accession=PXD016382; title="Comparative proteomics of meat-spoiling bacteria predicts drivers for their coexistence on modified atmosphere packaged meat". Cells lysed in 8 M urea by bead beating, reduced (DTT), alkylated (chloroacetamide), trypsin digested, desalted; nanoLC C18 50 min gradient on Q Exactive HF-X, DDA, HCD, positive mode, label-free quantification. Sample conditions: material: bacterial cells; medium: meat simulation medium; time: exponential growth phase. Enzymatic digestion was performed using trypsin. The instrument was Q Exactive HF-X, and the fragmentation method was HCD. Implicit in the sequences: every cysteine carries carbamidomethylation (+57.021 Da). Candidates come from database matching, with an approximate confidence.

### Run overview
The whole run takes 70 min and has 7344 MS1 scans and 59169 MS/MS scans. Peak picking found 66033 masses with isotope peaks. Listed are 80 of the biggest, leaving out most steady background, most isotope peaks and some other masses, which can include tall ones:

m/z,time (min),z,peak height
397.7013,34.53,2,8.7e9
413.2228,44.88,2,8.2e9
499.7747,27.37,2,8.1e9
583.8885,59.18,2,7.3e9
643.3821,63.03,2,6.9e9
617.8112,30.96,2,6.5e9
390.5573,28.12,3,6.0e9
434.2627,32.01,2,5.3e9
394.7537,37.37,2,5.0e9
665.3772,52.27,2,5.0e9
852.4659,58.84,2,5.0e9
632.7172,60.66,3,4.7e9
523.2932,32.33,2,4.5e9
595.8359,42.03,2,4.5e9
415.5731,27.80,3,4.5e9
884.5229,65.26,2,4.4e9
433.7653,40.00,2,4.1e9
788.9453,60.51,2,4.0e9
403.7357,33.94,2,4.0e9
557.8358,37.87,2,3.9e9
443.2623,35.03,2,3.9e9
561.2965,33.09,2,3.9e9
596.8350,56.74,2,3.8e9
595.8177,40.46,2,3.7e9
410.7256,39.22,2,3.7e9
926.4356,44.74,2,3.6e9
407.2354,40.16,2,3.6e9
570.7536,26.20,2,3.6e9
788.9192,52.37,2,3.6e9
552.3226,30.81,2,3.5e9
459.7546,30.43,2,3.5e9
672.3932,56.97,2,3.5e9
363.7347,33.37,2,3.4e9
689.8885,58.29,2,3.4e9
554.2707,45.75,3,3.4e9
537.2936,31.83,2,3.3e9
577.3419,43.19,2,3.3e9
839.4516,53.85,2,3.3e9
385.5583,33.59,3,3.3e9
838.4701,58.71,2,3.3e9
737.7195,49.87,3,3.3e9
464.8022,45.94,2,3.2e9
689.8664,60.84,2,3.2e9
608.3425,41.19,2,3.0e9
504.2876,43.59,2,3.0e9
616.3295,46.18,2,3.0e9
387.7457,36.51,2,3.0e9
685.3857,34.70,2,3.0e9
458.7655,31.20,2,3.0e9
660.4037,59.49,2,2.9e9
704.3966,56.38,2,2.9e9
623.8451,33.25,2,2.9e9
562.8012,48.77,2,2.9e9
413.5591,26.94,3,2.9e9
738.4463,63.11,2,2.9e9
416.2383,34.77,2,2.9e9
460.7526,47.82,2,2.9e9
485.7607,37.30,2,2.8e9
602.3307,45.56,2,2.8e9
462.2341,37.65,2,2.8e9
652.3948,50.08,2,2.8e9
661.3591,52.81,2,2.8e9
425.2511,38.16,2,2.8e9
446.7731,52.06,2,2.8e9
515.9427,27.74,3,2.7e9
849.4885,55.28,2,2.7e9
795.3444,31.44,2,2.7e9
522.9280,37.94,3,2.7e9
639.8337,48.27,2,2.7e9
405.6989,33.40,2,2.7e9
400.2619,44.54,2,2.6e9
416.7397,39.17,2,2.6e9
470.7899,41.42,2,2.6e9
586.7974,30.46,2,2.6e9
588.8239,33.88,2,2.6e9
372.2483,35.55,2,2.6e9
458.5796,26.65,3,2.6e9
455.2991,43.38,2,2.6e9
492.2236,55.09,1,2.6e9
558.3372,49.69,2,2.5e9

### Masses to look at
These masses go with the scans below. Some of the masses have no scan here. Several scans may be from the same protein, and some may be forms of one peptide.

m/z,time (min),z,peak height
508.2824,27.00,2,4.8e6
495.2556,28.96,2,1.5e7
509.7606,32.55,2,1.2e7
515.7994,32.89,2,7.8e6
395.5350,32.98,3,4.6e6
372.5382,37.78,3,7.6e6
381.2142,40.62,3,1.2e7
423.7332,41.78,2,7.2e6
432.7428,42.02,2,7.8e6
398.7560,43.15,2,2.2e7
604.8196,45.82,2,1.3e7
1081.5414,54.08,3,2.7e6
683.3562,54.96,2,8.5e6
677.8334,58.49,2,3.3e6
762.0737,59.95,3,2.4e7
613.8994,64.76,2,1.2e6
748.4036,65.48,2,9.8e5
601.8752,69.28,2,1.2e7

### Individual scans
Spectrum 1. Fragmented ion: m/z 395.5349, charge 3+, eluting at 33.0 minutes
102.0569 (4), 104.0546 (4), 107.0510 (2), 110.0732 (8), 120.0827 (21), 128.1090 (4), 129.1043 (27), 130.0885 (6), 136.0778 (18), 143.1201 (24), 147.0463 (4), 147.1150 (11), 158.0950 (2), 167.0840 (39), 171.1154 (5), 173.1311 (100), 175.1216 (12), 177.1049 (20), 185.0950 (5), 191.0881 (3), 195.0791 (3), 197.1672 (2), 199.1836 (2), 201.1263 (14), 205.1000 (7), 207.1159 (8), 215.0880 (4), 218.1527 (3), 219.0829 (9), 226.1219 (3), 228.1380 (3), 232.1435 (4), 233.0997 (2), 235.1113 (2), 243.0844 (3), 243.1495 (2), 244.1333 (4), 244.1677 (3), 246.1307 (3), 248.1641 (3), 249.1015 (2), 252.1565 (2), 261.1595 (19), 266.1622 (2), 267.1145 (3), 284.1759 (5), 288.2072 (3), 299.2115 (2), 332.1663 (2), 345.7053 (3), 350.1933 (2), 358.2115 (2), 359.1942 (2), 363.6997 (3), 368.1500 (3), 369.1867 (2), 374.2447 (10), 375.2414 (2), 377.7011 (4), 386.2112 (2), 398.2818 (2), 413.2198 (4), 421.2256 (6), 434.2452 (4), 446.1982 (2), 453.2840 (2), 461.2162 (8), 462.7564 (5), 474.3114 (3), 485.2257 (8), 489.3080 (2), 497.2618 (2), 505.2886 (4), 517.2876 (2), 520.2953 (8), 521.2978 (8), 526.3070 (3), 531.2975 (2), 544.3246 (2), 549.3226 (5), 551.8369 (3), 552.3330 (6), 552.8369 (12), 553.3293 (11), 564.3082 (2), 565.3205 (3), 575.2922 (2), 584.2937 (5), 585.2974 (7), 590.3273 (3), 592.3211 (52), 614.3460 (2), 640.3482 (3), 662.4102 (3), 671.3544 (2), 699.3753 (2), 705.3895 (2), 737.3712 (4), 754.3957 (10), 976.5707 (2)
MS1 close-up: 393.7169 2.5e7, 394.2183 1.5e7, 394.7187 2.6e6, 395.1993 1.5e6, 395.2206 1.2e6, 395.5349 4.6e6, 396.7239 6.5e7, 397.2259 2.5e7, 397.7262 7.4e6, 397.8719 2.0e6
Rank 1: EMGINNIEHK, highly likely
Peak assignments: 147.1150: y1; 284.1759: y2; 413.2198: y3; 207.1159: y3^2; 526.3070: y4; 640.3482: y5; 754.3957: y6; 377.7011: y6^2; 434.2452: y7^2; 462.7564: y8^2; 129.1043: y1-H2O; 130.0885: y1-NH3; 737.3712: y6-NH3; 369.1867: y6-NH3^2; 243.0844: b2-H2O; 102.0569: a1; 233.0997: a2; 104.0546: imm. M; 110.0732: imm. H

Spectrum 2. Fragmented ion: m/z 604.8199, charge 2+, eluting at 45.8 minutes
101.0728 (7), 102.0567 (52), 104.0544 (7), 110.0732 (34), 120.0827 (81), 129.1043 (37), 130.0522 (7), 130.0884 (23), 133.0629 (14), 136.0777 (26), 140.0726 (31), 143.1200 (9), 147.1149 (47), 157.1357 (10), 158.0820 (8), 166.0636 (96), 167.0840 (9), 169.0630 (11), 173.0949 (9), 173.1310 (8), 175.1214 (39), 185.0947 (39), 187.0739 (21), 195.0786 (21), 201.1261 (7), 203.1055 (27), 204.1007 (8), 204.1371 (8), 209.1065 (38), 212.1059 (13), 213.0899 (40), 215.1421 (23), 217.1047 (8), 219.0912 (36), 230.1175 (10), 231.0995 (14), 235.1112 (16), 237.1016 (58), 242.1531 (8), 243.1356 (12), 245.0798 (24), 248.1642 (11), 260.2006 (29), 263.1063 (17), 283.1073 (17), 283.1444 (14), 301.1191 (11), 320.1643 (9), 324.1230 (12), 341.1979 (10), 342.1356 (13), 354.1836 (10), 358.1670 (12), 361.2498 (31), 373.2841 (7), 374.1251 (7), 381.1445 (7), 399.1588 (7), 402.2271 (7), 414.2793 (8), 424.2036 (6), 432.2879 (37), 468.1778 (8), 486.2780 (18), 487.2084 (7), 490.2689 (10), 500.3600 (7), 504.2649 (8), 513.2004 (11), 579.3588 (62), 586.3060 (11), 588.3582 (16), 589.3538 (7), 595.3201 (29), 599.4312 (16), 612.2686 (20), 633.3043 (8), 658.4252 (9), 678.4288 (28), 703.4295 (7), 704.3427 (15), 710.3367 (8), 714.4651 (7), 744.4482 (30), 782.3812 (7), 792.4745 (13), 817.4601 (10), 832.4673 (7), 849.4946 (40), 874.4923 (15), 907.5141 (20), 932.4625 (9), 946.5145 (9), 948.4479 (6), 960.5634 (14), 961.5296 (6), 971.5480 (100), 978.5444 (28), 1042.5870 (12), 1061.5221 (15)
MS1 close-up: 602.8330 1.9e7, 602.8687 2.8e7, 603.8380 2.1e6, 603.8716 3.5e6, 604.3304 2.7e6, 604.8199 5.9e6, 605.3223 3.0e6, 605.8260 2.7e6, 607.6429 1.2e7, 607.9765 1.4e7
Rank 1: ETEGNVFATLK, almost certain
Peak assignments: 147.1149: y1; 260.2006: y2; 361.2498: y3; 432.2879: y4; 579.3588: y5; 678.4288: y6; 792.4745: y7; 849.4946: y8; 978.5444: y9; 231.0995: b2; 129.1043: y1-H2O; 130.0884: y1-NH3; 414.2793: y4-H2O; 832.4673: y8-NH3; 213.0899: b2-H2O; 342.1356: b3-H2O; 399.1588: b4-H2O; 513.2004: b5-H2O; 612.2686: b6-H2O; 102.0567: a1; 203.1055: a2; 283.1073: internal EGN-H2O; 301.1191: internal EGN; 320.1643: internal FAT; 120.0827: imm. F

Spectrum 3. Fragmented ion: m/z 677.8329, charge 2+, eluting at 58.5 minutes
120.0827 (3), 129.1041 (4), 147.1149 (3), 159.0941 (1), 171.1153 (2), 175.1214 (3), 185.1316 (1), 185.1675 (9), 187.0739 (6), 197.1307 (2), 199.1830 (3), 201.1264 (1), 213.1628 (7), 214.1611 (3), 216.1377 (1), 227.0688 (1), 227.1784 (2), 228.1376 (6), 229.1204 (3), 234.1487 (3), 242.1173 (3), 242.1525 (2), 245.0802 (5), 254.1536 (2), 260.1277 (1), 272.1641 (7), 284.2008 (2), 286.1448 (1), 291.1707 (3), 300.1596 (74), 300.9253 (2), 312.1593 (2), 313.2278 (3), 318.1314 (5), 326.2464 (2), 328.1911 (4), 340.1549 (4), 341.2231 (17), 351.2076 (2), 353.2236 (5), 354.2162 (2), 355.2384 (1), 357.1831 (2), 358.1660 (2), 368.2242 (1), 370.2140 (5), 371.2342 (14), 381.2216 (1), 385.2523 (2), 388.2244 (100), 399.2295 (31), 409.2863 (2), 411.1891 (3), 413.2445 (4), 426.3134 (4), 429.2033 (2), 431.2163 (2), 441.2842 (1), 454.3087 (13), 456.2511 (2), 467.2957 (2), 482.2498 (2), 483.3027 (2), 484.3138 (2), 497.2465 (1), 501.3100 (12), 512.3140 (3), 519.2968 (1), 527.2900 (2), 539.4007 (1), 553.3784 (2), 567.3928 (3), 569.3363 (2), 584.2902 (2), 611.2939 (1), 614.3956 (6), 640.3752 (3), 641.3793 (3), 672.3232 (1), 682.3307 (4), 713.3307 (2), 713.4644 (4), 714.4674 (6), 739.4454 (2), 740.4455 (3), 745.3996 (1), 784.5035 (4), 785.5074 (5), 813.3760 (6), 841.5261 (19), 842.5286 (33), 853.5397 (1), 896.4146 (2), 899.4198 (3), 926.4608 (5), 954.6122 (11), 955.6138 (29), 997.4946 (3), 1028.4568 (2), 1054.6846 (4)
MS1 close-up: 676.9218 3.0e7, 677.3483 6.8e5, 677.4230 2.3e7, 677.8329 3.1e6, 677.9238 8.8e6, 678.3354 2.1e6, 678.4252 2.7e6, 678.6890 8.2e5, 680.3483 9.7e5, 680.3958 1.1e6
Rank 1: EDLALMAEMGFK, highly likely
Peak assignments: 147.1149: y1; 351.2076: y3; 482.2498: y4; 611.2939: y5; 682.3307: y6; 813.3760: y7; 926.4608: y8; 997.4946: y9; 245.0802: b2; 358.1660: b3; 429.2033: b4; 129.1041: y1-H2O; 227.0688: b2-H2O; 340.1549: b3-H2O; 411.1891: b4-H2O; 120.0827: imm. F

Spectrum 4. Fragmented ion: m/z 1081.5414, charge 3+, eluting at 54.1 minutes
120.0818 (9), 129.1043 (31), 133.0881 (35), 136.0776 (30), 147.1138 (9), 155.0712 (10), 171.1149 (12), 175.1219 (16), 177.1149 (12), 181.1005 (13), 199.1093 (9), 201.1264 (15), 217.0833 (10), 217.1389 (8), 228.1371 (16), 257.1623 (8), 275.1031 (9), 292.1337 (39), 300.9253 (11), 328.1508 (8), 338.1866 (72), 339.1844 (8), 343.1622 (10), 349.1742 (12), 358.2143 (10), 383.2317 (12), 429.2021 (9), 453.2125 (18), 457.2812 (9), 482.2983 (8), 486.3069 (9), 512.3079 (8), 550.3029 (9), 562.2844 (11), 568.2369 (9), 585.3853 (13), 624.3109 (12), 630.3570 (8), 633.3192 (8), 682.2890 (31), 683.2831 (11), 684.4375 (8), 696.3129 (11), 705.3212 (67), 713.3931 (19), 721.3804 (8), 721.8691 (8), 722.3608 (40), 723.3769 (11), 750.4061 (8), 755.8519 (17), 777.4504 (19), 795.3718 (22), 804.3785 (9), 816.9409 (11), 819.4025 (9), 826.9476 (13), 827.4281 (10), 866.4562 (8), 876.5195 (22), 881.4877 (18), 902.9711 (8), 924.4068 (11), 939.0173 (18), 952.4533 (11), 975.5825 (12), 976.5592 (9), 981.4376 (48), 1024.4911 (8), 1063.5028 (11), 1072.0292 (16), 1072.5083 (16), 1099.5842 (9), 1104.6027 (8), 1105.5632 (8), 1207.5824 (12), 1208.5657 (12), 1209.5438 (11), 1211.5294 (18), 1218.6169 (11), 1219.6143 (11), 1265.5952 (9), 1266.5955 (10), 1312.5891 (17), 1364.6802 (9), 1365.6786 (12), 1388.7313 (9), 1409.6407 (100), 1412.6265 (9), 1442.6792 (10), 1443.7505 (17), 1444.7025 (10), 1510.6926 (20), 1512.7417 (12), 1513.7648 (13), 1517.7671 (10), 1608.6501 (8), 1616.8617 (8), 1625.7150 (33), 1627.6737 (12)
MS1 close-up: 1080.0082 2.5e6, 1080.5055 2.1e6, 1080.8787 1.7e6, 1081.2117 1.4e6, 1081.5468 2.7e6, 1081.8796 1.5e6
Rank 1: YQKPLFVVEN[+0.9840]GLGAVDTPTETGEINDDYR with an M+1 precursor, highly likely
Peak assignments: 175.1219: y1; 338.1866: y2; 453.2125: y3; 568.2369: y4; 682.2890: y5; 795.3718: y6; 924.4068: y7; 981.4376: y8; 1211.5294: y10; 1312.5891: y11; 1409.6407: y12; 705.3212: y12^2; 1510.6926: y13; 755.8519: y13^2; 1625.7150: y14; 292.1337: b2; 630.3570: b5; 777.4504: b6; 876.5195: b7; 975.5825: b8; 1104.6027: b9; 1219.6143: b10; 1616.8617: b15; 866.4562: b16^2; 696.3129: y12-H2O^2; 1608.6501: y14-NH3; 275.1031: b2-NH3; 750.4061: b14-H2O^2; 1072.0292: b20-NH3^2; 171.1149: internal GL; 181.1005: internal TP-H2O; 199.1093: internal TP; 217.0833: internal DT; 228.1371: internal IN; 257.1623: internal QK; 343.1622: internal IND; 358.2143: internal PLF; 429.2021: internal TPTE; 120.0818: imm. F; 136.0776: imm. Y

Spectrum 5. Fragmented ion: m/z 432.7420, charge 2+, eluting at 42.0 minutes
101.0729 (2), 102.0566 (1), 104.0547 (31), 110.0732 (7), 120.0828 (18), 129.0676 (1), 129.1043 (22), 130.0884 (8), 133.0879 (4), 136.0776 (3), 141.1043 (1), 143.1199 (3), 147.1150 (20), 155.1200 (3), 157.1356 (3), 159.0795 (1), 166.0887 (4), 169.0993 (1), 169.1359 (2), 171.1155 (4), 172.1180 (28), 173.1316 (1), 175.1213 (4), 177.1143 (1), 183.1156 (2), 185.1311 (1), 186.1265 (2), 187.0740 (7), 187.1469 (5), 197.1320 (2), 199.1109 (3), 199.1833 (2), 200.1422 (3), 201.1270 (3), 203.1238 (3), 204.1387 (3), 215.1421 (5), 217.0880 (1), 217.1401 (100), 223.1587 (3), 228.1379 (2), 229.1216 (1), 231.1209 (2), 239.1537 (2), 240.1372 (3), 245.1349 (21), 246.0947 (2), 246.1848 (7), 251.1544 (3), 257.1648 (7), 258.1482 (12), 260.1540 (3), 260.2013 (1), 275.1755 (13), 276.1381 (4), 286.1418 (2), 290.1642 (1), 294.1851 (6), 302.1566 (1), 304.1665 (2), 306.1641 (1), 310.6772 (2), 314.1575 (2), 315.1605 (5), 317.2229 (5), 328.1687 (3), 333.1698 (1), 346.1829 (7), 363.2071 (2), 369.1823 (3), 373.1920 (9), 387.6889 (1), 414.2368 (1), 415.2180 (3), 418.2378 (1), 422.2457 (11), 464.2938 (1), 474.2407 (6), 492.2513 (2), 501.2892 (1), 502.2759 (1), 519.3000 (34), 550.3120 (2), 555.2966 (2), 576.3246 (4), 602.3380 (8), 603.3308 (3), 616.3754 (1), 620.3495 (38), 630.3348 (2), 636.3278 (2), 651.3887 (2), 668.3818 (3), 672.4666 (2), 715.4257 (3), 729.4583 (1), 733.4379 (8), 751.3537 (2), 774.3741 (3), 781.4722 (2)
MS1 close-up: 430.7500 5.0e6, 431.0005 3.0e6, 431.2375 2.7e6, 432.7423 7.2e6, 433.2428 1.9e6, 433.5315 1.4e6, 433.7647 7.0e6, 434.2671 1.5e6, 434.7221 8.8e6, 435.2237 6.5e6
Rank 1: MITPFQK, almost certain
Peak assignments: 147.1150: y1; 275.1755: y2; 422.2457: y3; 519.3000: y4; 260.1540: y4^2; 620.3495: y5; 310.6772: y5^2; 733.4379: y6; 245.1349: b2; 346.1829: b3; 129.1043: y1-H2O; 130.0884: y1-NH3; 257.1648: y2-H2O; 258.1482: y2-NH3; 501.2892: y4-H2O; 502.2759: y4-NH3; 602.3380: y5-H2O; 715.4257: y6-H2O; 217.1401: a2; 171.1155: internal TP-CO; 187.1469: internal IT-CO; 197.1320: internal IT-H2O; 199.1109: internal TP; 215.1421: internal IT; 276.1381: internal FQ; 373.1920: internal PFQ; 474.2407: internal TPFQ; 101.0729: imm. Q; 104.0547: imm. M; 120.0828: imm. F

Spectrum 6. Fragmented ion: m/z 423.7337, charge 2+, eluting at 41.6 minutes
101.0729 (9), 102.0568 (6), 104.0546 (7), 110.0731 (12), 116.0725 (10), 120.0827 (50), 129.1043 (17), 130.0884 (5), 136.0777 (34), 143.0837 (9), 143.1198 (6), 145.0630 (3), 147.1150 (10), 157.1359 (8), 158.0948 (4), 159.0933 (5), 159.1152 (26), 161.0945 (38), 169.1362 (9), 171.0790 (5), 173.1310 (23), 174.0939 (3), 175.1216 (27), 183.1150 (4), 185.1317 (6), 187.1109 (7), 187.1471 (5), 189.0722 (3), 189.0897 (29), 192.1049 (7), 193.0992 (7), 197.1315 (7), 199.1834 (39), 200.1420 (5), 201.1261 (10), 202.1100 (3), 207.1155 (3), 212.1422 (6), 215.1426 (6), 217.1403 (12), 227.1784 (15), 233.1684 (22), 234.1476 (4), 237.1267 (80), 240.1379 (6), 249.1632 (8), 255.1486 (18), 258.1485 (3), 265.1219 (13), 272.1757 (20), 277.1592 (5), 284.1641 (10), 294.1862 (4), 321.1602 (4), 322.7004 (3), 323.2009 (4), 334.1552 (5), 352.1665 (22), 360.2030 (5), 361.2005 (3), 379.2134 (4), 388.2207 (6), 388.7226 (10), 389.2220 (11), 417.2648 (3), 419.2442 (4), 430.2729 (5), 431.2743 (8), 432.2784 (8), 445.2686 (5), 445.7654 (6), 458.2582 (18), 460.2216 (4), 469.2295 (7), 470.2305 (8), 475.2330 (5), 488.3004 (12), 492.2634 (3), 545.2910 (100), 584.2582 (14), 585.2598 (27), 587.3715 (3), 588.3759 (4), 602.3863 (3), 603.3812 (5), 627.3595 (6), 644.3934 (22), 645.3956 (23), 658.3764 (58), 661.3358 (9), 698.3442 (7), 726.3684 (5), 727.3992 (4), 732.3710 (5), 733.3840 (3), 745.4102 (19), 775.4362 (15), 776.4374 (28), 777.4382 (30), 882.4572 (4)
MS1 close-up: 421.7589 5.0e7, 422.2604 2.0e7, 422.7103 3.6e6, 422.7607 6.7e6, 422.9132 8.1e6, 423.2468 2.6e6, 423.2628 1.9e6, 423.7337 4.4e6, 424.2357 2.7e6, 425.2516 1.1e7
Rank 1: TSISWPR, almost certain
Peak assignments: 175.1216: y1; 272.1757: y2; 458.2582: y3; 545.2910: y4; 658.3764: y5; 745.4102: y6; 189.0897: b2; 158.0948: y1-NH3; 255.1486: y2-NH3; 727.3992: y6-H2O; 171.0790: b2-H2O; 284.1641: b3-H2O; 161.0945: a2; 159.0933: imm. W

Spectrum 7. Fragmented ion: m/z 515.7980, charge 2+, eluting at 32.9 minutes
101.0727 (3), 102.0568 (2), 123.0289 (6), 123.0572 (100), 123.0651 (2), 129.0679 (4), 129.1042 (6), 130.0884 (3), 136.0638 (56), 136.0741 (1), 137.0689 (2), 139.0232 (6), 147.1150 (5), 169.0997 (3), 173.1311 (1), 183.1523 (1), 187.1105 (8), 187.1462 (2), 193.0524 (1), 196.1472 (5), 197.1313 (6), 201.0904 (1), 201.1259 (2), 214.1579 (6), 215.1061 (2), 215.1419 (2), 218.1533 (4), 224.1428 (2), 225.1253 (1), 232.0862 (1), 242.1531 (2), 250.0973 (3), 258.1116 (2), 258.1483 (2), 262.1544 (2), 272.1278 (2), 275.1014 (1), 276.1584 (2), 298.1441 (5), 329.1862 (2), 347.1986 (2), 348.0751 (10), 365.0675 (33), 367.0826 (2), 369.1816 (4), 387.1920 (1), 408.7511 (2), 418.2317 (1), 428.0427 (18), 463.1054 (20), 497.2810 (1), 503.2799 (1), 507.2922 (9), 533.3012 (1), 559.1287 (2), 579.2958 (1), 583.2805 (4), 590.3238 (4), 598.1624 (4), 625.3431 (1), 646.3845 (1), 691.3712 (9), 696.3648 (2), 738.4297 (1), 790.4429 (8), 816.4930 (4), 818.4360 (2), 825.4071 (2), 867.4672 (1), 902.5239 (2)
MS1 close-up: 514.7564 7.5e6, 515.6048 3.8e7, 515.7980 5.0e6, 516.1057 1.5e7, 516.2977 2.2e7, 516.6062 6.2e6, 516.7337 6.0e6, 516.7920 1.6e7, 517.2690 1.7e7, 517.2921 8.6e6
Rank 1: DVGLIKEEK, highly likely
Peak assignments: 147.1150: y1; 276.1584: y2; 533.3012: y4; 646.3845: y5; 816.4930: y7; 408.7511: y7^2; 215.1061: b2; 272.1278: b3; 129.1042: y1-H2O; 130.0884: y1-NH3; 258.1483: y2-H2O; 387.1920: y3-H2O; 187.1105: a2; 102.0568: imm. E

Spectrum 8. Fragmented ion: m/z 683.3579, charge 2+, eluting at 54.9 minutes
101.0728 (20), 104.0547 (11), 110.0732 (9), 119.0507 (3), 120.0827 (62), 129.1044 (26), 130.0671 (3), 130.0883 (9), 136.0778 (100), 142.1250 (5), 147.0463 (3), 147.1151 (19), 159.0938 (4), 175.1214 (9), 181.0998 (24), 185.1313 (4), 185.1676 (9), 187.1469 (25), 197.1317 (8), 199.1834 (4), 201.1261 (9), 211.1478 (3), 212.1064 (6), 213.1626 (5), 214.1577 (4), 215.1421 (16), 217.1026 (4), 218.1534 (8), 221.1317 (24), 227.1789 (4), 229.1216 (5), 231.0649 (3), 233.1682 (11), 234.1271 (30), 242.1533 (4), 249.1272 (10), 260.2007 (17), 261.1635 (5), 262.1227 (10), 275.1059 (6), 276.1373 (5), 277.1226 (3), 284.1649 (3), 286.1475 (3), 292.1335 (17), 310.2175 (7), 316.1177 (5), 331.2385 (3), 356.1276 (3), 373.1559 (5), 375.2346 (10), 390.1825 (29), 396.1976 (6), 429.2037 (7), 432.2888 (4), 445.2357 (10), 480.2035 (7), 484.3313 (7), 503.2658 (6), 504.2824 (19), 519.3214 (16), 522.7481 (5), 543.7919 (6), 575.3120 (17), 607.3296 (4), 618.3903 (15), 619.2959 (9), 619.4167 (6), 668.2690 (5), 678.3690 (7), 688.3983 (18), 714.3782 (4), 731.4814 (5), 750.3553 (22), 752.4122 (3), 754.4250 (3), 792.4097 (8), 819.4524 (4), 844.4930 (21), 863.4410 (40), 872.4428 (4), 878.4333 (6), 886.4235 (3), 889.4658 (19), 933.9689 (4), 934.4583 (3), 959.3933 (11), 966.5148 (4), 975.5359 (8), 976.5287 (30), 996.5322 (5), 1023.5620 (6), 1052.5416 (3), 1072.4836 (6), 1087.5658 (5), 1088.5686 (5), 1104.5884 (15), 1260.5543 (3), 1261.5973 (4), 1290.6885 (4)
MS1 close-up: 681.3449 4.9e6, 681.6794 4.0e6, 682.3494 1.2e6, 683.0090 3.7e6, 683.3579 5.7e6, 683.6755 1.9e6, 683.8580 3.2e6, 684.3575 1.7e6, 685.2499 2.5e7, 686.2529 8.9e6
Rank 1: NFQILMDESIR, almost certain
Peak assignments: 175.1214: y1; 375.2346: y3; 504.2824: y4; 750.3553: y6; 863.4410: y7; 976.5287: y8; 1104.5884: y9; 262.1227: b2; 390.1825: b3; 503.2658: b4; 1087.5658: y9-NH3; 543.7919: y9-H2O^2; 373.1559: b3-NH3; 234.1271: a2; 101.0728: imm. Q; 104.0547: imm. M; 120.0827: imm. F; 1088.5686: y9-NH3+i
Likely co-fragmented peptide: YQEAQHSDIMGVLAEDIK (3+), giving 147.1151: y1; 260.2007: y2; 292.1335: b2; 575.3120: y5; 688.3983: y6; 844.4930: y8; 959.3933: b8; 975.5359: y9; 1072.4836: b9; 1260.5543: b11

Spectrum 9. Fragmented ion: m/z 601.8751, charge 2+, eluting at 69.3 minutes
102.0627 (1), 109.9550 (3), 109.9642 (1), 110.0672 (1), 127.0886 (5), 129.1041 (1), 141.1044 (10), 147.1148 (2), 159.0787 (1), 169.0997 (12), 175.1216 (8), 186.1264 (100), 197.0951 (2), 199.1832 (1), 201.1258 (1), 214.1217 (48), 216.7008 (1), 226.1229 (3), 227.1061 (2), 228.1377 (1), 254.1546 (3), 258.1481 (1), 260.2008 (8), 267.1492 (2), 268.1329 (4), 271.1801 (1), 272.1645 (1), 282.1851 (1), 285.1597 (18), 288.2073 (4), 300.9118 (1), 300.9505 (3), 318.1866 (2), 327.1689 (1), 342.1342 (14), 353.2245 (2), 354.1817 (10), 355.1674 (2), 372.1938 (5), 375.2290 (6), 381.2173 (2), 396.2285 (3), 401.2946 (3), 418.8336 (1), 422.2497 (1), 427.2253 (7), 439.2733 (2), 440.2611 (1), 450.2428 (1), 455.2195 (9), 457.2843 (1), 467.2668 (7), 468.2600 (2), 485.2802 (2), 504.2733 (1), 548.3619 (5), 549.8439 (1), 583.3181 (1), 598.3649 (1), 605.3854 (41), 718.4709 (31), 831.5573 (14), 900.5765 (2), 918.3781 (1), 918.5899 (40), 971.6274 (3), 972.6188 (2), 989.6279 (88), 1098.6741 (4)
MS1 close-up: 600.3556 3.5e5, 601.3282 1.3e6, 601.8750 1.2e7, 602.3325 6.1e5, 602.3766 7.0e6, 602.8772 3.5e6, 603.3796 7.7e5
Rank 1: NVASLLGFLIR, almost certain
Peak assignments: 175.1216: y1; 288.2073: y2; 401.2946: y3; 548.3619: y4; 605.3854: y5; 718.4709: y6; 831.5573: y7; 918.5899: y8; 989.6279: y9; 214.1217: b2; 285.1597: b3; 372.1938: b4; 485.2802: b5; 598.3649: b6; 271.1801: y2-NH3; 900.5765: y8-H2O; 197.0951: b2-NH3; 267.1492: b3-H2O; 268.1329: b3-NH3; 354.1817: b4-H2O; 355.1674: b4-NH3; 467.2668: b5-H2O; 186.1264: a2; 457.2843: a5; 159.0787: internal AS; 201.1258: internal SL; 254.1546: internal ASL-H2O; 258.1481: internal VAS; 272.1645: internal ASL; 318.1866: internal LGF

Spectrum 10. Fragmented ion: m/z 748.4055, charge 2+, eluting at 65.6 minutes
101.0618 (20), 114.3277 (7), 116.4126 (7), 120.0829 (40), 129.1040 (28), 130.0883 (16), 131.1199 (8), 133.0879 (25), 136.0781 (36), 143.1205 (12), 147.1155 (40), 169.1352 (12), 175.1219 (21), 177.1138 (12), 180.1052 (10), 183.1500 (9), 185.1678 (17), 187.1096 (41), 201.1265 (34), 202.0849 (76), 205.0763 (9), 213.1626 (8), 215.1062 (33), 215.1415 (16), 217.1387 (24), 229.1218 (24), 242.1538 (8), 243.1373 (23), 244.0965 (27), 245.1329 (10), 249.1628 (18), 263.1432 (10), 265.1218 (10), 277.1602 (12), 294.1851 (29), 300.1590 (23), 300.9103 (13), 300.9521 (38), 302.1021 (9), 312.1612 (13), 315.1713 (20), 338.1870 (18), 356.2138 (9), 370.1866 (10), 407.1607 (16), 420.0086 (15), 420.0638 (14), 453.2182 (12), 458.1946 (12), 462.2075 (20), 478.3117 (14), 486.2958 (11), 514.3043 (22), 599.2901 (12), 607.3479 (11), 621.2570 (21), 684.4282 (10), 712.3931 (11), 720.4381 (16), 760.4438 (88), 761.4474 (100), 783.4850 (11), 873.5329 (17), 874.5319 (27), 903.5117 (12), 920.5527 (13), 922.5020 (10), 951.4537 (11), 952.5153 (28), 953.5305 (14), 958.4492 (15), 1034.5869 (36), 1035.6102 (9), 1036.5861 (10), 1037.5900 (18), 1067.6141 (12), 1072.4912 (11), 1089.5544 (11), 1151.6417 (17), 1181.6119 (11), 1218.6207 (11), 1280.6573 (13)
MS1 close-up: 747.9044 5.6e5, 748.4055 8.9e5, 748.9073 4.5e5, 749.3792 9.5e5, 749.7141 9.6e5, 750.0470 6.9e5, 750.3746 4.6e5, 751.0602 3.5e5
Rank 1: SNIM[+15.9949]NSILEAIFK, almost certain
Peak assignments: 147.1155: y1; 294.1851: y2; 478.3117: y4; 607.3479: y5; 720.4381: y6; 920.5527: y8; 1034.5869: y9; 1181.6119: y10; 202.0849: b2; 315.1713: b3; 462.2075: b4; 1089.5544: b10; 129.1040: y1-H2O; 130.0883: y1-NH3; 277.1602: y2-NH3; 903.5117: y8-NH3; 599.2901: b6-CH4SO; 1072.4912: b10-NH3; 120.0829: imm. F

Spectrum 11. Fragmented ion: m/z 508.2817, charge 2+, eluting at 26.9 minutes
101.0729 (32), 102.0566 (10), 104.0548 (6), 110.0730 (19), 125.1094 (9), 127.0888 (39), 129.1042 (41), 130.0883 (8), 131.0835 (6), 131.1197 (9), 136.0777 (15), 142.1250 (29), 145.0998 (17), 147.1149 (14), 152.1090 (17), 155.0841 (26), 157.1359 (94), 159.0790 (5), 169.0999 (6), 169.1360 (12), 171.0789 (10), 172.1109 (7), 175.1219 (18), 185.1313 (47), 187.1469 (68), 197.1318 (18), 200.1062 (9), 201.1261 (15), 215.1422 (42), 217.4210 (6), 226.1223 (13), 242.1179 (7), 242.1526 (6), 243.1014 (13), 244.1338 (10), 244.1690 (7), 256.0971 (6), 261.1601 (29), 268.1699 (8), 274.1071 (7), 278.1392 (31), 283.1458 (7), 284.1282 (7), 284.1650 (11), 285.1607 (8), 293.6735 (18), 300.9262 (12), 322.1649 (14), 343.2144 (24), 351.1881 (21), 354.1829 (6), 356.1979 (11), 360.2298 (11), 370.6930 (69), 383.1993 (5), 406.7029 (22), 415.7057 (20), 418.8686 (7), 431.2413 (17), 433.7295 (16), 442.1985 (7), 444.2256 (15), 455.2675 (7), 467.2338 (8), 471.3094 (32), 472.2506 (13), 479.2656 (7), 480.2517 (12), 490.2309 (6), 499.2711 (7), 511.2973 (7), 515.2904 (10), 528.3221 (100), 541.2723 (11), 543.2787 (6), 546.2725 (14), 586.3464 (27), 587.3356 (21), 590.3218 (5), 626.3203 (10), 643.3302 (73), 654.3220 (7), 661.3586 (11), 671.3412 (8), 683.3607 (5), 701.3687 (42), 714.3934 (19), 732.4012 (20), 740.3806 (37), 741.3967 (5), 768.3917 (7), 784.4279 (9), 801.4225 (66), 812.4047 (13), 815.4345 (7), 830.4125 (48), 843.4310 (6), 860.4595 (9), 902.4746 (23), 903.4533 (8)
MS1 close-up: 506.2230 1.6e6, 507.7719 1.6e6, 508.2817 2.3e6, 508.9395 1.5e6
Rank 1: LTSADPAVNK, almost certain
Peak assignments: 147.1149: y1; 261.1601: y2; 360.2298: y3; 528.3221: y5; 714.3934: y7; 801.4225: y8; 902.4746: y9; 215.1422: b2; 129.1042: y1-H2O; 130.0883: y1-NH3; 244.1338: y2-NH3; 511.2973: y5-NH3; 626.3203: y6-NH3; 197.1318: b2-H2O; 284.1650: b3-H2O; 187.1469: a2; 256.0971: internal SAD-H2O; 268.1699: internal PAV; 274.1071: internal SAD; 284.1282: internal ADP; 285.1607: internal AVN; 383.1993: internal DPAV

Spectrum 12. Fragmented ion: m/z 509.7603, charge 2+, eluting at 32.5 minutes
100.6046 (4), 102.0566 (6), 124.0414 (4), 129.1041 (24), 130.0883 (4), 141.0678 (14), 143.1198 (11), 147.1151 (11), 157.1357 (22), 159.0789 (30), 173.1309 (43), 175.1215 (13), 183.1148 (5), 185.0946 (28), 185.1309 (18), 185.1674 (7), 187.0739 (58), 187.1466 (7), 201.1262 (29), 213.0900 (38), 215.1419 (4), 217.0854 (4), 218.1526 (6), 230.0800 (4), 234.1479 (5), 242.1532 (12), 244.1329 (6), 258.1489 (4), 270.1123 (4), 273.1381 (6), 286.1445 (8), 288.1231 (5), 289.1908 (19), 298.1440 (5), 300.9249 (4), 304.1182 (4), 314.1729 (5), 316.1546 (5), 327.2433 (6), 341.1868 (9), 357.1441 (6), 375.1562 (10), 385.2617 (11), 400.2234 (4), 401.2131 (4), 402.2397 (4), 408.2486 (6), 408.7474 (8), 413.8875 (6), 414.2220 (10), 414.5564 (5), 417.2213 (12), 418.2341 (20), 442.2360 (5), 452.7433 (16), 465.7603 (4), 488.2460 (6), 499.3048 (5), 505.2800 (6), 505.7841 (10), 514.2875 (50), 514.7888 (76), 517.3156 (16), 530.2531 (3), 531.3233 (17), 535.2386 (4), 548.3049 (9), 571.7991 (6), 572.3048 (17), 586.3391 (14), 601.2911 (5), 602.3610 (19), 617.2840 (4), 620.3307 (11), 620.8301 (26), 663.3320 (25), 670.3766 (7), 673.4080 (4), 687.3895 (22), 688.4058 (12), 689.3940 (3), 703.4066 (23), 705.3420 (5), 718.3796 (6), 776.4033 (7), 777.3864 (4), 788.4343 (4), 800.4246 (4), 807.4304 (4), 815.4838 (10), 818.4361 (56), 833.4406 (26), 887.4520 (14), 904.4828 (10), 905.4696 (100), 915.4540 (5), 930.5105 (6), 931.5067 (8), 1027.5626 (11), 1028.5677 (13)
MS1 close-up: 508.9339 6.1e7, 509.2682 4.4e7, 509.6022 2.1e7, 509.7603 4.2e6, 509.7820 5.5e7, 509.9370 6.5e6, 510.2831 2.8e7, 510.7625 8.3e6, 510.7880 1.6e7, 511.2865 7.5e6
Rank 1: DNDGVGTLAR with an M+1 precursor, about even
Peak assignments: 175.1215: y1; 517.3156: y5; 673.4080: y7; 788.4343: y8; 230.0800: b2; 499.3048: y5-H2O

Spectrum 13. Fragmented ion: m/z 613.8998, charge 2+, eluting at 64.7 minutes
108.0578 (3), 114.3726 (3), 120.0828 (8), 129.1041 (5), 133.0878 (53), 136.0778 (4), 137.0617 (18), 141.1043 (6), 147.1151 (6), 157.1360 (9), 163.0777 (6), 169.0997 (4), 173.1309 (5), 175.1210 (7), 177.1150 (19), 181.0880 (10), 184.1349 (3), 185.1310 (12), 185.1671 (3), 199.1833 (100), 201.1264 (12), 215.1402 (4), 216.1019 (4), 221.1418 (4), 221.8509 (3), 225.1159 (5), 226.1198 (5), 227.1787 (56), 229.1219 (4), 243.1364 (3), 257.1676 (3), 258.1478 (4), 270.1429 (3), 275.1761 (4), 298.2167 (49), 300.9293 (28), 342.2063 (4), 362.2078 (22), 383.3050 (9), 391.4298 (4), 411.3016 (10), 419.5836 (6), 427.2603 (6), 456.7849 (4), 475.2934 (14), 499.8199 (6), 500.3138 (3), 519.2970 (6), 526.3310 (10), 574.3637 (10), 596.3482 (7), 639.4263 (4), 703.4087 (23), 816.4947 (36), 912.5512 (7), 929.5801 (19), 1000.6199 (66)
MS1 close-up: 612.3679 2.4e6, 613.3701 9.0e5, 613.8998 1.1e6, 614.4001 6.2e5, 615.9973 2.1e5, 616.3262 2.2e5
Rank 1: unknown

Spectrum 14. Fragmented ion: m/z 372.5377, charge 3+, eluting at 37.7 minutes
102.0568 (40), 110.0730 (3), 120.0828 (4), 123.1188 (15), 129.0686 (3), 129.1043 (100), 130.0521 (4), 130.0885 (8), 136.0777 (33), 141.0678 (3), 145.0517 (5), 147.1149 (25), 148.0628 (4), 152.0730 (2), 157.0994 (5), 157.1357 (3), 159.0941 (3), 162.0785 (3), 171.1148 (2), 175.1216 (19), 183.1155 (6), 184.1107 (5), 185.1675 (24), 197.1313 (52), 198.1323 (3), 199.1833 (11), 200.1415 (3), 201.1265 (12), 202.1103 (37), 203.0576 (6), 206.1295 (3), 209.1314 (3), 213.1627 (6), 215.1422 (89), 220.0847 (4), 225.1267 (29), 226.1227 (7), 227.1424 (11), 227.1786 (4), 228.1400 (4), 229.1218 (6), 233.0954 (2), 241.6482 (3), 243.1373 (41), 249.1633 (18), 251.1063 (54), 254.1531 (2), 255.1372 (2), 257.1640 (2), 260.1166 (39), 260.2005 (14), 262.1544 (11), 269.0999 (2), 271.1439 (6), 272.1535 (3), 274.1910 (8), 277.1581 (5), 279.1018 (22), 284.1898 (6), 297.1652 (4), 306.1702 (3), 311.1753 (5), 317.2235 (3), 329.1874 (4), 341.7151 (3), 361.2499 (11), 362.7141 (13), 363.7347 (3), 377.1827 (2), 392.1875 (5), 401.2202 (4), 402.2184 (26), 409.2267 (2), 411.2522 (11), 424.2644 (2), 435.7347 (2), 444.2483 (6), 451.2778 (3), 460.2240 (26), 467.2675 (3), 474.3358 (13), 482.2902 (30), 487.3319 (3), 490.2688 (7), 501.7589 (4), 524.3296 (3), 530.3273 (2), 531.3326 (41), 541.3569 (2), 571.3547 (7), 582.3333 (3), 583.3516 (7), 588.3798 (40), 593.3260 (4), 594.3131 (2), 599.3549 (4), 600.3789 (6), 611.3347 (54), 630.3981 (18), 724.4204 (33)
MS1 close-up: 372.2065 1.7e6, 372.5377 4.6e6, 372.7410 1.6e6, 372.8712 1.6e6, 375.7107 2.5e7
Rank 1: IDYLEAHVR, almost certain
Peak assignments: 175.1216: y1; 274.1910: y2; 411.2522: y3; 206.1295: y3^2; 482.2902: y4; 241.6482: y4^2; 611.3347: y5; 306.1702: y5^2; 724.4204: y6; 362.7141: y6^2; 444.2483: y7^2; 501.7589: y8^2; 229.1218: b2; 392.1875: b3; 257.1640: y2-NH3; 593.3260: y5-H2O; 594.3131: y5-NH3; 297.1652: y5-H2O^2; 435.7347: y7-NH3^2; 201.1265: a2; 102.0568: imm. E; 110.0730: imm. H; 136.0777: imm. Y

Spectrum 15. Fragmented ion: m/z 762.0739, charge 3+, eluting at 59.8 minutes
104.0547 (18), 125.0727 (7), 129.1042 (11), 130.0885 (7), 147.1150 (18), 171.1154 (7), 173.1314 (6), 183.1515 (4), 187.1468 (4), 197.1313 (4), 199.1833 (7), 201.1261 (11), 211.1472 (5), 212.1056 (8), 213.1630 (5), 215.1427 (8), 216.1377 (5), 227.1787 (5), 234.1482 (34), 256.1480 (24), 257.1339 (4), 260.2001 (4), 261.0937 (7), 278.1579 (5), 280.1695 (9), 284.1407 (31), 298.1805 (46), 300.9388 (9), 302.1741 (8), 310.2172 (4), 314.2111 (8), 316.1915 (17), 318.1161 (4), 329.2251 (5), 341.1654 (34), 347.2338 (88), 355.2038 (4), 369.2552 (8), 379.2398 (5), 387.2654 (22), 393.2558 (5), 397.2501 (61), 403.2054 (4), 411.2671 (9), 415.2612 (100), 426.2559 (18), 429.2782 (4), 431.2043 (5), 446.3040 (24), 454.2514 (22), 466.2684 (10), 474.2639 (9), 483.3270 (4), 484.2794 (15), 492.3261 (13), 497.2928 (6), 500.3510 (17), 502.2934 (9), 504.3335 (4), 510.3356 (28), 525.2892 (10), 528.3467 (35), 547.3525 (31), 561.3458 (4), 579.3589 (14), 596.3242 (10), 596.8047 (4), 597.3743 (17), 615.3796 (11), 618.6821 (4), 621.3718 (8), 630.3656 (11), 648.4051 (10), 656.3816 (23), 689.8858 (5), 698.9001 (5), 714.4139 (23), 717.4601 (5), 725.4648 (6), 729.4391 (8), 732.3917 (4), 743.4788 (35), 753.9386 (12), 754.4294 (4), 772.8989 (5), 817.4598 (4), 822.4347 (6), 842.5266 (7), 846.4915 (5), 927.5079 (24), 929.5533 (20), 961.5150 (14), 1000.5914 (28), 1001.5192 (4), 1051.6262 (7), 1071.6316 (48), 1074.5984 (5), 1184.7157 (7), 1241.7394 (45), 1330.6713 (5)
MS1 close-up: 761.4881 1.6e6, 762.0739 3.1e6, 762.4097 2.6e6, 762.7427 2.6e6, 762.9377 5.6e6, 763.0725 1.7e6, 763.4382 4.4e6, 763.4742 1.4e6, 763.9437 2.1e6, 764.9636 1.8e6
Rank 1: LGMEPLVTINHFDTPVELMK, highly likely
Peak assignments: 147.1150: y1; 278.1579: y2; 817.4598: y7; 1330.6713: y11; 772.8989: y13^2; 822.4347: y14^2; 927.5079: y16^2; 171.1154: b2; 431.2043: b4; 129.1042: y1-H2O; 130.0885: y1-NH3; 403.2054: a4; 104.0547: imm. M

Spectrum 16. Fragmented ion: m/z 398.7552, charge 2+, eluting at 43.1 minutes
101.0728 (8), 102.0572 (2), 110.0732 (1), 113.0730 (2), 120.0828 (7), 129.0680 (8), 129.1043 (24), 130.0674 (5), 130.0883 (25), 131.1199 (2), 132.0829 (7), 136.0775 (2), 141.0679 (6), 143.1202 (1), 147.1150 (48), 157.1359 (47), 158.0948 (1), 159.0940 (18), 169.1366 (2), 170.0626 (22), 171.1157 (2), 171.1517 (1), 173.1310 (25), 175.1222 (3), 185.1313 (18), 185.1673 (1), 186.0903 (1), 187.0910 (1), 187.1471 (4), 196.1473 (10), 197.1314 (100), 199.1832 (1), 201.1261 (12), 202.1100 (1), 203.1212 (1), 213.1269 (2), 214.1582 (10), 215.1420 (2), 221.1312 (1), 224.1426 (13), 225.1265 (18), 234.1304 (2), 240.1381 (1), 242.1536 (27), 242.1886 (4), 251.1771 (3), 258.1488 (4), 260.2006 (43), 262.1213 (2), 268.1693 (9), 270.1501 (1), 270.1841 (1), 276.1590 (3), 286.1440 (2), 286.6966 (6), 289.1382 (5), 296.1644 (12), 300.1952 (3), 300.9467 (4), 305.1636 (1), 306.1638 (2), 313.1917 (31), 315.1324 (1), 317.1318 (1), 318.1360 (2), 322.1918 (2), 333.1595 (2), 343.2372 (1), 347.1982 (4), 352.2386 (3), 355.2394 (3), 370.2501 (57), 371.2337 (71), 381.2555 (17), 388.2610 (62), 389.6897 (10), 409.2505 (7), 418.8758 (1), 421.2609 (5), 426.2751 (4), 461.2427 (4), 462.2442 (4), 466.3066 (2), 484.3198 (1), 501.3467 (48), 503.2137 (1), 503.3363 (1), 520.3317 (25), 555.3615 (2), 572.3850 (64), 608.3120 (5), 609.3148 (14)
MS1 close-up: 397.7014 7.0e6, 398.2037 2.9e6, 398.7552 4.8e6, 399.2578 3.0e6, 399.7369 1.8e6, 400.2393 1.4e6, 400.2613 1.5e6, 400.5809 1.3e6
Rank 1: [-17.0265]-QLAIQIK, about even
Peak assignments: 147.1150: y1; 260.2006: y2; 388.2610: y3; 501.3467: y4; 251.1771: y4^2; 572.3850: y5; 286.6966: y5^2; 343.2372: y6^2; 225.1265: b2; 296.1644: b3; 409.2505: b4; 129.1043: y1-H2O; 130.0883: y1-NH3; 242.1886: y2-H2O; 370.2501: y3-H2O; 371.2337: y3-NH3; 484.3198: y4-NH3; 555.3615: y5-NH3; 197.1314: a2; 268.1693: a3; 381.2555: a4; 157.1359: internal LA-CO; 185.1313: internal LA; 214.1582: internal IQ-CO; 242.1536: internal IQ; 313.1917: internal AIQ; 355.2394: internal IQI; 426.2751: internal LAIQ; 101.0728: imm. Q

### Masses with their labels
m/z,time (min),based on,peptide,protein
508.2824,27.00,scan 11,LTSADPAVNK,6-phospho-beta-glucosidase (A0A1D2KK68)
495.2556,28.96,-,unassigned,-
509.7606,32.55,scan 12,DNDGVGTLAR with an M+1 precursor (only a guess),"6-phospho-beta-glucosidase (A0A1D2KK68), if the peptide is right"
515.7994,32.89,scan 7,DVGLIKEEK,aseR
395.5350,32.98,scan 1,EMGINNIEHK,dptF
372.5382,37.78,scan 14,IDYLEAHVR,6-phospho-beta-glucosidase (A0A1D2KK68)
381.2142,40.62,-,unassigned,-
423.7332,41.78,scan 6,TSISWPR,6-phospho-beta-glucosidase (A0A1D2KK68)
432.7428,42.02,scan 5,MITPFQK,6-phospho-beta-glucosidase (A0A1D2KK68)
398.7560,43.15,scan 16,[-17.0265]-QLAIQIK (uncertain),-
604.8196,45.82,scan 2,ETEGNVFATLK,6-phospho-beta-glucosidase (A0A1D2KK68)
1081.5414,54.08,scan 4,YQKPLFVVEN[+0.9840]GLGAVDTPTETGEINDDYR with an M+1 precursor,6-phospho-beta-glucosidase (A0A1D2KK68)
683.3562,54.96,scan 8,NFQILMDESIR,dptF
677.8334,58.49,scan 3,EDLALMAEMGFK,6-phospho-beta-glucosidase (A0A1D2KK68)
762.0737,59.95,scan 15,LGMEPLVTINHFDTPVELMK,6-phospho-beta-glucosidase (A0A1D2KK68)
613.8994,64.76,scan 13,unassigned,-
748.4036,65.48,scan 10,SNIM[+15.9949]NSILEAIFK,dptF
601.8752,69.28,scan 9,NVASLLGFLIR,dptF

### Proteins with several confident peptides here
- Scans 1, 8, 9 and 10: 4 peptides of DNA phosphorothioation-dependent restriction protein DptF (dptF, A0A1D2LKS2). These scans cover residues 229-262 and 363-373 of its 567 residues.
- Scans 2, 3, 4, 5, 6, 11, 14 and 15: 8 peptides of 6-phospho-beta-glucosidase (CNY62_04775, A0A1D2KK68). These scans cover residues 1-7, 76-87, 91-97, 125-144, 317-337 and 366-403 of its 483 residues. Scan 12 may belong here too.